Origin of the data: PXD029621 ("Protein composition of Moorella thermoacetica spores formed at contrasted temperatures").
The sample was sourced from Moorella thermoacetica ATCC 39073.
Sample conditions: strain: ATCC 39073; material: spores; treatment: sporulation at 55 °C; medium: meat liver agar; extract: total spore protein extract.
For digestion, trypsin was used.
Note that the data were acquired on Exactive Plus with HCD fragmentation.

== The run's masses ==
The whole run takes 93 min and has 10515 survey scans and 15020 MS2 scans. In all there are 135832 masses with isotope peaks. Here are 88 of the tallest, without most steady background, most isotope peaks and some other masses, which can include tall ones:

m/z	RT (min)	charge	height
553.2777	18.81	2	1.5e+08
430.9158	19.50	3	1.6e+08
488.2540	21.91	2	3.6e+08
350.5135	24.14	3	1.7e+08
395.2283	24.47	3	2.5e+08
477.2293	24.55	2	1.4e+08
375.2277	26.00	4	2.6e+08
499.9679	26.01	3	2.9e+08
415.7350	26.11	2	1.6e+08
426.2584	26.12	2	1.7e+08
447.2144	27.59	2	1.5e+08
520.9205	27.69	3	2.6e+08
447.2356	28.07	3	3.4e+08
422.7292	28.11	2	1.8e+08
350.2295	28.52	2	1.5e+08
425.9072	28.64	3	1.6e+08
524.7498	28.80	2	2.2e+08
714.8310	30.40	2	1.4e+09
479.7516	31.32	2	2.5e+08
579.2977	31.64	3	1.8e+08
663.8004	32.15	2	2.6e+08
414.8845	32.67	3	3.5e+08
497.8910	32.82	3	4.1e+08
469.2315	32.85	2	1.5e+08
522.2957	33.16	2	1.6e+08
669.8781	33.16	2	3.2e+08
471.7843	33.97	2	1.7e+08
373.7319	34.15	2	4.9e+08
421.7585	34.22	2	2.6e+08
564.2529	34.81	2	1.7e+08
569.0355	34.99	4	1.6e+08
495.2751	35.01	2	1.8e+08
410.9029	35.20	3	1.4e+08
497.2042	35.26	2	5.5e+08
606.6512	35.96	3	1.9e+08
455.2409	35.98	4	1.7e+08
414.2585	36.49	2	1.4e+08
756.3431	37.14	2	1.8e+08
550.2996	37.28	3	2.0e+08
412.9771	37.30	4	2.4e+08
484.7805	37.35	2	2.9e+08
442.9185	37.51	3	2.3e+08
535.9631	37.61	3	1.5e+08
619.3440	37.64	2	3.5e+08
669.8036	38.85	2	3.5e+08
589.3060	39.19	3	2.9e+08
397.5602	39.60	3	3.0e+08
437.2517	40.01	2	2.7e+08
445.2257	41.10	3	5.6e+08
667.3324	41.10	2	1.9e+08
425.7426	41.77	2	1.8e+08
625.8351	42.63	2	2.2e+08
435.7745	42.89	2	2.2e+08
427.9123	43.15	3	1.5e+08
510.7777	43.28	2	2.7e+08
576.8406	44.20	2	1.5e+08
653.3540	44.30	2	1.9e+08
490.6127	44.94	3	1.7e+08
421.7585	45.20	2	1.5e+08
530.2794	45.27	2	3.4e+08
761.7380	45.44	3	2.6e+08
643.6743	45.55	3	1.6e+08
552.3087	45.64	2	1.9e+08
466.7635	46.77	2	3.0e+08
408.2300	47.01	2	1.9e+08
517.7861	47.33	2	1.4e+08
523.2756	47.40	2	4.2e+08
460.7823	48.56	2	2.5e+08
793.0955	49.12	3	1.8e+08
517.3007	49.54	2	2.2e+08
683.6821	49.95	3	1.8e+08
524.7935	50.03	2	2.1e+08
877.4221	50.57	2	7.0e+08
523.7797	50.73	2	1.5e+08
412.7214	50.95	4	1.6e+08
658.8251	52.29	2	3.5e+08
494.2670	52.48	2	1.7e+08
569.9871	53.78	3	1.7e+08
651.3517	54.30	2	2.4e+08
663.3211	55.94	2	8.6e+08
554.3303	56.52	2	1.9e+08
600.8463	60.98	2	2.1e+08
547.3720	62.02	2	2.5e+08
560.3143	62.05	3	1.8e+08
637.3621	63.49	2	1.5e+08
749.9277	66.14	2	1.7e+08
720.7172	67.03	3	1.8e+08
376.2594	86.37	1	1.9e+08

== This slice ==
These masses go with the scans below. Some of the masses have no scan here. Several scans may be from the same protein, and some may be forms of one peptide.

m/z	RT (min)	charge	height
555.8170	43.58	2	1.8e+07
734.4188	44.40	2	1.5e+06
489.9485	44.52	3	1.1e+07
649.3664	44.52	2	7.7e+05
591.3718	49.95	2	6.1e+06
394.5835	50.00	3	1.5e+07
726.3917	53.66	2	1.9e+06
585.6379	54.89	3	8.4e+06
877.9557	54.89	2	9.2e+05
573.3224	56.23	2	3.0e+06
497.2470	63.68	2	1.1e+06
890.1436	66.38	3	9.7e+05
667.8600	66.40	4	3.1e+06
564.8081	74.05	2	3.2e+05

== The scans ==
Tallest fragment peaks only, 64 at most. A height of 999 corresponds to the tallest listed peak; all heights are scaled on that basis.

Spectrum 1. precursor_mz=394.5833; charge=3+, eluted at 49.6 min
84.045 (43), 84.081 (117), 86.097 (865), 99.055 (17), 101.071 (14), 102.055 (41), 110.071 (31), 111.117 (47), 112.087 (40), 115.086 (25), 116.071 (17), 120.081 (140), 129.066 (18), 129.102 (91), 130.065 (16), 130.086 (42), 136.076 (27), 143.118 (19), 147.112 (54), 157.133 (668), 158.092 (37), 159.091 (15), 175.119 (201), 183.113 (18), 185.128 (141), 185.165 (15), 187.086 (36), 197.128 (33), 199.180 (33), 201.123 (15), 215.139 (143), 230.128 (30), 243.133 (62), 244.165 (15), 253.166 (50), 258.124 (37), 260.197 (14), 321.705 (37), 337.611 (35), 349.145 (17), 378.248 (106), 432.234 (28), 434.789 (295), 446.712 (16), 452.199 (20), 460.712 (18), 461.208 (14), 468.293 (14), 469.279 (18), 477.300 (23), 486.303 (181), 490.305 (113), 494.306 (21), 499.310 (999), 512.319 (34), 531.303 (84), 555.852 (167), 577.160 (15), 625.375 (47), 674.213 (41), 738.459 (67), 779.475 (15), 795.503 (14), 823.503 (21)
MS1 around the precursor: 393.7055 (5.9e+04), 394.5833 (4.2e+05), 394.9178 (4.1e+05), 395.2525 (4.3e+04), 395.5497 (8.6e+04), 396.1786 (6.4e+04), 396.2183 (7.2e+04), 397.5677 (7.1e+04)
Proposed sequence: ALEILRPLTR
Probability: 99%
Protein: Aminomethyltransferase (gcvT, Q2RH46)
Peak annotations: 84.045: E-H2O immonium, 86.097: L/I immonium, 102.055: E immonium, 112.087: R-NH3 immonium, 157.133: a2, 158.092: y1-NH3, 175.119: y1, 185.128: b2, 197.128: int(LT-H2O), 215.139: int(LT), 243.133: int(LE), 321.705: y5²⁺, 378.248: y6²⁺, 434.789: y7²⁺, 468.293: y4-H2O, 469.279: y4-NH3, 486.303: y4, 490.305: y8-H2O²⁺, 499.310: y8²⁺, 512.319: int(EILR), 555.852: y9²⁺, 625.375: y5-NH3, 738.459: y6-NH3

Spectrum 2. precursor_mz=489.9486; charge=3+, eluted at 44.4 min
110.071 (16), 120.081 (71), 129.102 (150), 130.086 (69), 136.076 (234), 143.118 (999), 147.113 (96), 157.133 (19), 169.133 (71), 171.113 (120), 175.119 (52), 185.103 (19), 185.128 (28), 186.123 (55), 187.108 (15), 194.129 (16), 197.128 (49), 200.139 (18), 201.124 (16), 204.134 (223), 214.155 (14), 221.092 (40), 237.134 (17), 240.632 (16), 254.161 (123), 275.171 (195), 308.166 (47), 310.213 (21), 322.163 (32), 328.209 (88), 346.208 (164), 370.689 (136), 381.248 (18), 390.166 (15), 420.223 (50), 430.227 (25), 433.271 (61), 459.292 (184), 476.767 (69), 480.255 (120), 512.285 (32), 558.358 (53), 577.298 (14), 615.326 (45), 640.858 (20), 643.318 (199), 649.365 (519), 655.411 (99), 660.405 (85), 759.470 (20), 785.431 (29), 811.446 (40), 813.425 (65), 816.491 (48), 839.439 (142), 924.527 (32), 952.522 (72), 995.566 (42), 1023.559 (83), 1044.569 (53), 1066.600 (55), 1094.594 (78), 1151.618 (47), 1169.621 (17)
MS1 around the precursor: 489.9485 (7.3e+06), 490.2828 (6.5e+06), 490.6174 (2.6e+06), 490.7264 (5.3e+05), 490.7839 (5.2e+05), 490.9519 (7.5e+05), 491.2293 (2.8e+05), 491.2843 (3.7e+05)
Proposed sequence: GIPRPEYPVLAAGK
Probability: 99%
Protein: Aminomethyltransferase (gcvT, Q2RH46)
Peak annotations: 129.102: y1-H2O, 130.086: y1-NH3, 136.076: Y immonium, 143.118: a2, 147.113: y1, 157.133: int(LA-CO), 169.133: int(PV-CO), 171.113: b2, 185.128: int(LA), 186.123: y2-H2O, 187.108: y2-NH3, 197.128: int(PV), 204.134: y2, 254.161: int(PR), 275.171: y3, 310.213: int(PVL), 328.209: y7²⁺, 346.208: y4, 381.248: int(PVLA), 390.166: int(PEY), 459.292: y5, 480.255: int(PRPE), 558.358: y6, 640.858: y12-NH3²⁺, 643.318: int(PRPEY), 649.365: y12²⁺, 655.411: y7, 785.431: a7, 813.425: b7, 1044.569: y10

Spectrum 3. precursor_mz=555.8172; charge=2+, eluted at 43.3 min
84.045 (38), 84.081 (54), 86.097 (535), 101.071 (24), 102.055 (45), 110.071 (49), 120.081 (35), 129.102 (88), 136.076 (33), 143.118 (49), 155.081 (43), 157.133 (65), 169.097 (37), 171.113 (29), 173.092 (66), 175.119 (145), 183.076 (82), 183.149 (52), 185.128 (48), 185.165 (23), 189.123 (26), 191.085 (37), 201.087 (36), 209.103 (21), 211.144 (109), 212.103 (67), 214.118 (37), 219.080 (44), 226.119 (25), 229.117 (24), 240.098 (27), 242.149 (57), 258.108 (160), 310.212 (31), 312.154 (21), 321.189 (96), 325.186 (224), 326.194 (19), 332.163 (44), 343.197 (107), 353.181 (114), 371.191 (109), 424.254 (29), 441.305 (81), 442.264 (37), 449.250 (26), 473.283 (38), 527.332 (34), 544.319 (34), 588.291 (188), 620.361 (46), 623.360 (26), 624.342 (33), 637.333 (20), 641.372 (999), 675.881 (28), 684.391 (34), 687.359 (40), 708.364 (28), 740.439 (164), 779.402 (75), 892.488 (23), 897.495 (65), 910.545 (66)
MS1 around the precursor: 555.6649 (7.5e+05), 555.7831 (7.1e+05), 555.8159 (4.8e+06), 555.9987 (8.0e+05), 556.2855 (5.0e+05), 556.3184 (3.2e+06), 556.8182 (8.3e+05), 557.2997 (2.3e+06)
Proposed sequence: EAGLVPAGLGAR
Probability: 99%
Protein: Aminomethyltransferase (gcvT, Q2RH46)
Peak annotations: 84.045: E-H2O immonium, 86.097: L/I immonium, 102.055: a1, 143.118: int(GL-CO), 169.097: int(PA), 171.113: int(GL), 173.092: a2, 175.119: y1, 183.076: b2-H2O, 201.087: b2, 226.119: int(PAG), 240.098: b3-H2O, 242.149: int(AGL), 258.108: b3, 310.212: int(LVP), 321.189: y7²⁺, 325.186: int(VPAG), 343.197: a4, 353.181: b4-H2O, 371.191: b4, 473.283: y5, 544.319: y6, 624.342: y7-NH3, 641.372: y7, 740.439: y8, 910.545: y10

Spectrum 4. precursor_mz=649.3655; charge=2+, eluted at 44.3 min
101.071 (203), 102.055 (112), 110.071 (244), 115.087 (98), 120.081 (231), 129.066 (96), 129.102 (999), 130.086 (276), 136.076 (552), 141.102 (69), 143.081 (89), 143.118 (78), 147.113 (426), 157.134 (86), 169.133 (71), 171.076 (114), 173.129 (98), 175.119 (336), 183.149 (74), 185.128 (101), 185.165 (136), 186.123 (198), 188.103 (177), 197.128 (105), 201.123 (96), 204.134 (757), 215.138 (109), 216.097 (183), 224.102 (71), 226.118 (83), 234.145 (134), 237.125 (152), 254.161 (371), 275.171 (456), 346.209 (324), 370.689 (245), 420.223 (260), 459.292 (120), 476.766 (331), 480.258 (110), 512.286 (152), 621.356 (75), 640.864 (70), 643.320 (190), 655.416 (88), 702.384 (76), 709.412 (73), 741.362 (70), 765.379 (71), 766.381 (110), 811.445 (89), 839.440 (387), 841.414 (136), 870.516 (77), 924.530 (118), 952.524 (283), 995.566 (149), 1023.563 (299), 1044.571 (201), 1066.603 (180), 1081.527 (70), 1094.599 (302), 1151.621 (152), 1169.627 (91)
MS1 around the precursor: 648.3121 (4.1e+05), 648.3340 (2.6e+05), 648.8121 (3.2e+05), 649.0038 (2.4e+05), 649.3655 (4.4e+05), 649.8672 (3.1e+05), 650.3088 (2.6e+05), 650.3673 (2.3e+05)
Against scan 2, the neutral mass is about 170.11 Da lighter. The two peak together, so the shorter may have broken off the longer in the ion source. The peaks in common include that scan's y1, y2, y3, y4, y5, y7 and y10. Shifted by that mass: scan 2's b7 to 643.320 (b5 here).
Proposed sequence: PRPEYPVLAAGK
Probability: 99%
Protein: Aminomethyltransferase (gcvT, Q2RH46)
Peak annotations: 101.071: int(AG-CO), 102.055: E immonium, 115.087: int(AA-CO), 129.066: int(AG), 129.102: y1-H2O, 130.086: y1-NH3, 136.076: Y immonium, 143.081: int(AA), 147.113: y1, 157.134: int(LA-CO), 169.133: int(PV-CO), 185.128: int(LA), 186.123: y2-H2O, 197.128: int(PV), 204.134: y2, 254.161: b2, 275.171: y3, 346.209: y4, 370.689: b6²⁺, 420.223: b7²⁺, 459.292: y5, 476.766: b8²⁺, 480.258: b4, 512.286: b9²⁺, 643.320: b5, 655.416: y7, 811.445: a7, 839.440: b7, 924.530: a8, 952.524: b8, 995.566: a9, 1023.563: b9, 1044.571: y10, 1066.603: a10, 1094.599: b10, 1151.621: b11

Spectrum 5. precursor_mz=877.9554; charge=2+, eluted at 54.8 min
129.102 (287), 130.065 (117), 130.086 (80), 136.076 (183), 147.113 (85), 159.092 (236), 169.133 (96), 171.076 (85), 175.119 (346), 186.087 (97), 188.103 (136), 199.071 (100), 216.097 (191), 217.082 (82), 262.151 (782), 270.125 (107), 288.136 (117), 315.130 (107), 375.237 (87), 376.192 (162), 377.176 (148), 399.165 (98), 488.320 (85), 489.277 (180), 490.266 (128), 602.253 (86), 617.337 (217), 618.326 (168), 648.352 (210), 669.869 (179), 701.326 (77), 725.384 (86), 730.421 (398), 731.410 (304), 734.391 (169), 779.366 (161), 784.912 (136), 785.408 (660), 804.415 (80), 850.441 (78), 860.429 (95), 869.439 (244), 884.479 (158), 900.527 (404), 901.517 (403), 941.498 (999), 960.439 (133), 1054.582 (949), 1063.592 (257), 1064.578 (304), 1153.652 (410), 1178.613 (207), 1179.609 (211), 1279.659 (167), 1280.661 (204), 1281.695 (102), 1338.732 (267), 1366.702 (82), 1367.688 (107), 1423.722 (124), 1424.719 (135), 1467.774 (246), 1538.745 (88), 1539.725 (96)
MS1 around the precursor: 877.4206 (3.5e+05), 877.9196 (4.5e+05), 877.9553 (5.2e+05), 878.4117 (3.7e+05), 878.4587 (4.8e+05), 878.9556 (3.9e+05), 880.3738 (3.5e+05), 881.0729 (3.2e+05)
Proposed sequence: WTEGQVLGVHC(cam)LISR
Probability: 99%
Protein: Aminomethyltransferase (gcvT, Q2RH46)
Peak annotations: 159.092: W immonium, 175.119: y1, 186.087: int(GQ), 262.151: y2, 270.125: b2-H2O, 288.136: b2, 315.130: int(EGQ), 375.237: y3, 399.165: b3-H2O, 488.320: y4, 602.253: b5, 648.352: y5, 669.869: y12²⁺, 701.326: b6, 725.384: y13-H2O²⁺, 734.391: y13²⁺, 784.912: y14²⁺, 785.408: y6, 869.439: parent-NH3²⁺, 884.479: y7, 941.498: y8, 1054.582: y9, 1153.652: y10, 1338.732: y12, 1467.774: y13
Probably mixed in: NTDGSTDYGILQINSR (2+), giving 216.097: b2, 376.192: y3, 489.277: y4, 617.337: y5, 730.421: y6, 900.527: y8, 1063.592: y9, 1178.613: y10, 1279.659: y11, 1366.702: y12, 1423.722: y13, 1538.745: y14

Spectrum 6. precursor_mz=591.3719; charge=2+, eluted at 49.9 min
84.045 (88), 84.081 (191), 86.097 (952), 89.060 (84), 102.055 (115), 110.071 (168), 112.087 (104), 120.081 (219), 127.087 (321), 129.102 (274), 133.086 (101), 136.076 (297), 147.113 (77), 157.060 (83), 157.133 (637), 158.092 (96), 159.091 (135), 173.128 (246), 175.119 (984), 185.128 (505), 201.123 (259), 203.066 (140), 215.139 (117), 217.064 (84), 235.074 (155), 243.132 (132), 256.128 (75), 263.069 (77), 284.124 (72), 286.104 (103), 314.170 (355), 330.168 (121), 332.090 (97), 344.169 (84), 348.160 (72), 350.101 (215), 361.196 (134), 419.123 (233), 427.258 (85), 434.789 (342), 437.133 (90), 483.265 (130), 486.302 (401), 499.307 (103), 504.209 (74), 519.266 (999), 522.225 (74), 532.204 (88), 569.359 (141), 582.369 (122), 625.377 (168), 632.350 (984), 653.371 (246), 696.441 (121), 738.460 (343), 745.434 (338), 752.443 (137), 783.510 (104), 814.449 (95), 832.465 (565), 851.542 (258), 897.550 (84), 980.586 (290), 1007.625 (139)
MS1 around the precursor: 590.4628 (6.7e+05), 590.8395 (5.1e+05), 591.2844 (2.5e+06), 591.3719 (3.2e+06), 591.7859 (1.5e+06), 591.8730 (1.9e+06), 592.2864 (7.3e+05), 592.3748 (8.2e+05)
The same neutral mass as scan 1, at another charge and at about the same time. The peaks in common include scan 1's b2, y1, y4, y7²⁺ and y8²⁺.
Proposed sequence: ALEILRPLTR
Probability: 99%
Protein: Aminomethyltransferase (gcvT, Q2RH46)
Peak annotations: 84.045: E-H2O immonium, 86.097: L/I immonium, 102.055: E immonium, 112.087: R-NH3 immonium, 157.133: a2, 158.092: y1-NH3, 175.119: y1, 185.128: b2, 215.139: int(LT), 243.132: int(LE), 314.170: b3, 427.258: b4, 434.789: y7²⁺, 486.302: y4, 499.307: y8²⁺, 582.369: parent-H2O²⁺, 625.377: y5-NH3, 696.441: b6, 738.460: y6-NH3, 851.542: y7-NH3, 980.586: y8-NH3, 1007.625: b9
Probably mixed in: SDM(ox)SLIGTWR (2+), giving 203.066: b2, 350.101: b3, 361.196: y2, 437.133: b4, 519.266: y4, 632.350: y5, 745.434: y6, 832.465: y7

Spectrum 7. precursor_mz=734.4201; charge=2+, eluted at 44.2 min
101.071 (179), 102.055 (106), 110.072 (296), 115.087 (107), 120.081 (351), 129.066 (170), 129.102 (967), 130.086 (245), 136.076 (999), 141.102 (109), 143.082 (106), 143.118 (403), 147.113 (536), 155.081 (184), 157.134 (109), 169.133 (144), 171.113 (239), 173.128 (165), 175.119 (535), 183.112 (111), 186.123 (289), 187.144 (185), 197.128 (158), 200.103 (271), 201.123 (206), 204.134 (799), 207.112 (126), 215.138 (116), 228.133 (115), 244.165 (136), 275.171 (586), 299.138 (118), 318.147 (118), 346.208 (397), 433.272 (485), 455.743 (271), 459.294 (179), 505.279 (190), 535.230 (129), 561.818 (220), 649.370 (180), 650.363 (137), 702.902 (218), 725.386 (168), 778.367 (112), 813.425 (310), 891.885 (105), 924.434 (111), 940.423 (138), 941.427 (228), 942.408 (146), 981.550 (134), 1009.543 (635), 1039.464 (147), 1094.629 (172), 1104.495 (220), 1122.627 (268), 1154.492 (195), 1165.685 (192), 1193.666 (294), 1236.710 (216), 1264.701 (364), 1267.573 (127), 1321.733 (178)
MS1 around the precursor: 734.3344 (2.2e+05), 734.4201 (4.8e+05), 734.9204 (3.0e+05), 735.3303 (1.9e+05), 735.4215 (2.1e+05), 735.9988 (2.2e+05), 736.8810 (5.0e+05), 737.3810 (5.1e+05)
The same neutral mass as scan 2, at another charge and at about the same time. Recurring here: that scan's b2, b7, y1, y2, y3, y4, y5 and y12²⁺.
Proposed sequence: GIPRPEYPVLAAGK
Probability: 99%
Protein: Aminomethyltransferase (gcvT, Q2RH46)
Peak annotations: 101.071: int(AG-CO), 102.055: E immonium, 115.087: int(AA-CO), 129.066: int(AG), 129.102: y1-H2O, 130.086: y1-NH3, 136.076: Y immonium, 143.082: int(AA), 143.118: a2, 147.113: y1, 169.133: int(PV-CO), 171.113: b2, 186.123: y2-H2O, 197.128: int(PV), 200.103: int(AAG), 204.134: y2, 275.171: y3, 346.208: y4, 455.743: b8²⁺, 459.294: y5, 505.279: b9²⁺, 561.818: b10²⁺, 649.370: y12²⁺, 650.363: b6, 813.425: b7, 981.550: a9, 1009.543: b9, 1094.629: a10, 1122.627: b10, 1193.666: b11, 1236.710: a12, 1264.701: b12, 1321.733: b13

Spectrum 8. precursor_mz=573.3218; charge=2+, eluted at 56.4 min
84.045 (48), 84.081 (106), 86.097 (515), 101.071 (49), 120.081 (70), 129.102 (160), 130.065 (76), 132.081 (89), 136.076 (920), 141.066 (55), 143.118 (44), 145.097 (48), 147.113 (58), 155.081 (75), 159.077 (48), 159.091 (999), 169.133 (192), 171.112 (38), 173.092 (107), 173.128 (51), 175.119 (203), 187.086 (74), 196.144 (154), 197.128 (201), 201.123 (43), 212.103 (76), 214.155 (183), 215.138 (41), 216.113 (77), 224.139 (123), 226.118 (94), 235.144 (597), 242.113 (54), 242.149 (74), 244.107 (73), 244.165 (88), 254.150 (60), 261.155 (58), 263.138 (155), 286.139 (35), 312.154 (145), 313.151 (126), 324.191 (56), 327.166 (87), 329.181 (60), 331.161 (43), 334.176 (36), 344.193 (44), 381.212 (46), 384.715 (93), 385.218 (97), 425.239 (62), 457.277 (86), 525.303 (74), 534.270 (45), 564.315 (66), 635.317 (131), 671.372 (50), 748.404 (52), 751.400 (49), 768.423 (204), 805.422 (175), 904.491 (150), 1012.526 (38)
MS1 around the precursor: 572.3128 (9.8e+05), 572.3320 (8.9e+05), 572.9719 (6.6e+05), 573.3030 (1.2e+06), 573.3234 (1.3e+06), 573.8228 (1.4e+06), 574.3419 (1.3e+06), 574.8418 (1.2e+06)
Proposed sequence: QLVGLTMIDR
Probability: 99%
Protein: Aminomethyltransferase (gcvT, Q2RH46)
Peak annotations: 84.045: Q-NH3 immonium, 86.097: L/I immonium, 101.071: a1, 175.119: y1, 214.155: a2, 224.139: b2-H2O, 242.149: b2, 324.191: b3-NH3, 381.212: b4-NH3, 385.218: y3-H2O, 534.270: y4, 564.315: parent-H2O²⁺, 635.317: y5, 748.404: y6, 805.422: y7, 904.491: y8

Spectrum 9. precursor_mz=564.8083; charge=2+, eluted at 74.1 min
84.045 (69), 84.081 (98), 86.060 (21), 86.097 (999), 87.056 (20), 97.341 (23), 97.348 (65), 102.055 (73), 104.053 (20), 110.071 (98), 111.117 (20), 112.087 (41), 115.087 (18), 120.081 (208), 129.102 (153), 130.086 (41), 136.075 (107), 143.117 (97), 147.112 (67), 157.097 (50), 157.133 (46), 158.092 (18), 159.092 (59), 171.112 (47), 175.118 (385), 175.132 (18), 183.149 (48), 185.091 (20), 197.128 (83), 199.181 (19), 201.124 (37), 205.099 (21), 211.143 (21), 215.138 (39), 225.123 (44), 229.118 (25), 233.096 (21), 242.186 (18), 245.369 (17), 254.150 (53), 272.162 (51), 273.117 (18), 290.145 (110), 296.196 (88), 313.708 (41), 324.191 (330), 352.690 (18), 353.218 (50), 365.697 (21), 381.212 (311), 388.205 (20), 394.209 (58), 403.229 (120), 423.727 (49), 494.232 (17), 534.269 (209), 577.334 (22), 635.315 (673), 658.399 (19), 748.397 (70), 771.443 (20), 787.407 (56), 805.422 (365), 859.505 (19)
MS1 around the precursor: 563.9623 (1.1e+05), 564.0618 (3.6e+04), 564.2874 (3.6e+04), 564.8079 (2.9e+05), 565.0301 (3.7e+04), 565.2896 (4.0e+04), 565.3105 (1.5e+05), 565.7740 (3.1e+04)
Relative to scan 8, this peptide measures about 17.03 Da lighter. Recurring here: that scan's y1, y4, y5, y6 and y7. Moved by the same mass: scan 8's b2 to 225.123.
Proposed sequence: (pyro)-QLVGLTMIDR
Probability: 99%
Protein: Aminomethyltransferase (gcvT, Q2RH46)
Peak annotations: 84.045: a1, 86.097: L/I immonium, 104.053: M immonium, 112.087: R-NH3 immonium, 129.102: int(VG-CO), 143.117: int(GL-CO), 157.097: int(VG), 158.092: y1-NH3, 171.112: int(GL), 175.118: y1, 197.128: a2, 201.124: int(ID-CO), 205.099: int(TM-CO), 215.138: int(LT), 225.123: b2, 229.118: int(ID), 233.096: int(TM), 254.150: int(GLT-H2O), 272.162: int(GLT), 273.117: y2-NH3, 290.145: y2, 296.196: a3, 324.191: b3, 353.218: a4, 365.697: y6-H2O²⁺, 381.212: b4, 394.209: y7-H2O²⁺, 403.229: y3, 534.269: y4, 577.334: b6-H2O, 635.315: y5, 748.397: y6, 787.407: y7-H2O, 805.422: y7

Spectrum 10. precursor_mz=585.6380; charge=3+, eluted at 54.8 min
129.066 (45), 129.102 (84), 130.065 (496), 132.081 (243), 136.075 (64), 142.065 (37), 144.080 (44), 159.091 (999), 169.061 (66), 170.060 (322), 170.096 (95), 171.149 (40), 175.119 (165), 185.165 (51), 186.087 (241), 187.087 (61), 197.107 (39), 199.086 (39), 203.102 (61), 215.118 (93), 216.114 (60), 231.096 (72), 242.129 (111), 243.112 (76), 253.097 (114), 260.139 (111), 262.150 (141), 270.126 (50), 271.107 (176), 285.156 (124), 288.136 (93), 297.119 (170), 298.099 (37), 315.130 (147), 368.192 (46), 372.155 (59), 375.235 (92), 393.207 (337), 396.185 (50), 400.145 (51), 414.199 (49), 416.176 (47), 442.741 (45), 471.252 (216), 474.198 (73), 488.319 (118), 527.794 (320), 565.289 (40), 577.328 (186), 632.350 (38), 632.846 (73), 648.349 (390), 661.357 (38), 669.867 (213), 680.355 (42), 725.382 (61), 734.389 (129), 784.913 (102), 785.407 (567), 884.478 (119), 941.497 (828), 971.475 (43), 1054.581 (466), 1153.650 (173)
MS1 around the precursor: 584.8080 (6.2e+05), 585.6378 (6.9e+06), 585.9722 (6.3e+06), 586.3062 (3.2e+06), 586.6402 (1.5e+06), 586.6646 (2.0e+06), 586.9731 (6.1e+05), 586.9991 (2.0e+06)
Same neutral mass as scan 5, in a different charge state and at about the same time. The peaks in common include that scan's y6, y7, y8, y9, y10, y12²⁺, y13²⁺ and y14²⁺.
Proposed sequence: WTEGQVLGVHC(cam)LISR
Probability: 99%
Protein: Aminomethyltransferase (gcvT, Q2RH46)
Peak annotations: 159.091: W immonium, 175.119: y1, 186.087: int(GQ), 203.102: int(TE-CO), 231.096: int(TE), 260.139: a2, 262.150: y2, 270.126: b2-H2O, 285.156: int(GQV), 288.136: b2, 297.119: int(EGQ-H2O), 298.099: int(HC(cam)), 315.130: int(EGQ), 375.235: y3, 393.207: y6²⁺, 414.199: int(EGQV), 416.176: int(TEGQ), 442.741: y7²⁺, 471.252: y8²⁺, 474.198: b4, 488.319: y4, 527.794: y9²⁺, 577.328: y10²⁺, 632.350: y11-H2O²⁺, 632.846: y11-NH3²⁺, 648.349: y5, 661.357: y12-NH3²⁺, 669.867: y12²⁺, 725.382: y13-H2O²⁺, 734.389: y13²⁺, 784.913: y14²⁺, 785.407: y6, 884.478: y7, 941.497: y8, 1054.581: y9, 1153.650: y10

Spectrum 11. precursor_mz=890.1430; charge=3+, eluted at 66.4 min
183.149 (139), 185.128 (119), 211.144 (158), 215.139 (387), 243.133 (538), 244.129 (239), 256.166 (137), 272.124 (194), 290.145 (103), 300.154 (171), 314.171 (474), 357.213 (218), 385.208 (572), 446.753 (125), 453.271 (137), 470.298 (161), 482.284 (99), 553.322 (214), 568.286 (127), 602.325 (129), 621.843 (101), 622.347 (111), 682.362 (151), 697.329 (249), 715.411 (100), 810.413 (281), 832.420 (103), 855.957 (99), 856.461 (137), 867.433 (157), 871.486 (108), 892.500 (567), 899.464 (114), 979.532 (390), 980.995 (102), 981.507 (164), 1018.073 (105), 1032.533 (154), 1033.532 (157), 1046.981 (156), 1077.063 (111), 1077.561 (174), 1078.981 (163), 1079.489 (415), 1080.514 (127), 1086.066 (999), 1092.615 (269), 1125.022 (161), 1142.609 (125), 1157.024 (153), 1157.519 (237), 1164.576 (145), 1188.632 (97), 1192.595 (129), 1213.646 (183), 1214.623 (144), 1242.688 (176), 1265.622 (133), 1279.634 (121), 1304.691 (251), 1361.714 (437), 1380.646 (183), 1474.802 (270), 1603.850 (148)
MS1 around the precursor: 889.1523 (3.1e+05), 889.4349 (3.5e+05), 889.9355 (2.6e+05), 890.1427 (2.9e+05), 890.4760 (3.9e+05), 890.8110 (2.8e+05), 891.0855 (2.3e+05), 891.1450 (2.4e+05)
Proposed sequence: LEAALPLYGHELGPDISPLEAGLHR
Probability: 99%
Protein: Aminomethyltransferase (gcvT, Q2RH46)
Peak annotations: 183.149: int(LP-CO), 185.128: int(AL), 211.144: int(LP), 215.139: a2, 243.133: b2, 256.166: int(AAL), 272.124: int(EAA), 300.154: int(ELG), 314.171: b3, 357.213: a4, 385.208: b4, 446.753: y8²⁺, 482.284: y4, 553.322: y5, 568.286: int(PLYGH), 682.362: y6, 697.329: int(PLYGHE), 871.486: b8, 892.500: y8, 899.464: y17²⁺, 979.532: y9, 980.995: y18²⁺, 1077.063: y20-H2O²⁺, 1077.561: y20-NH3²⁺, 1086.066: y20²⁺, 1092.615: y10, 1142.609: y21²⁺, 1213.646: y23²⁺, 1304.691: y12, 1361.714: y13, 1474.802: y14, 1603.850: y15

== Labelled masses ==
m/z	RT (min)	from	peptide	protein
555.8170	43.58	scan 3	EAGLVPAGLGAR	gcvT
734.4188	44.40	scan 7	GIPRPEYPVLAAGK	gcvT
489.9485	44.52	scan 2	GIPRPEYPVLAAGK	gcvT
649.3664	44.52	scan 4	PRPEYPVLAAGK	gcvT
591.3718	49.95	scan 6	ALEILRPLTR	gcvT
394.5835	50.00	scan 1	ALEILRPLTR	gcvT
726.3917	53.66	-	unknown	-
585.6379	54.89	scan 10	WTEGQVLGVHC(cam)LISR	gcvT
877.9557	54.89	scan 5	WTEGQVLGVHC(cam)LISR	gcvT
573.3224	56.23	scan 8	QLVGLTMIDR	gcvT
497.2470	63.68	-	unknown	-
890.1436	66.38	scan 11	LEAALPLYGHELGPDISPLEAGLHR	gcvT
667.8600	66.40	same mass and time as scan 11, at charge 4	LEAALPLYGHELGPDISPLEAGLHR	gcvT
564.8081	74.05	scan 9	(pyro)-QLVGLTMIDR	gcvT

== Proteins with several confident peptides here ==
- Scans 1, 2, 3, 4, 5, 6, 7, 8, 9, 10 and 11: 7 peptides of Aminomethyltransferase (gcvT, Q2RH46). These scans cover residues 154-163, 174-188, 219-230, 235-259 and 285-308 of its 366 residues.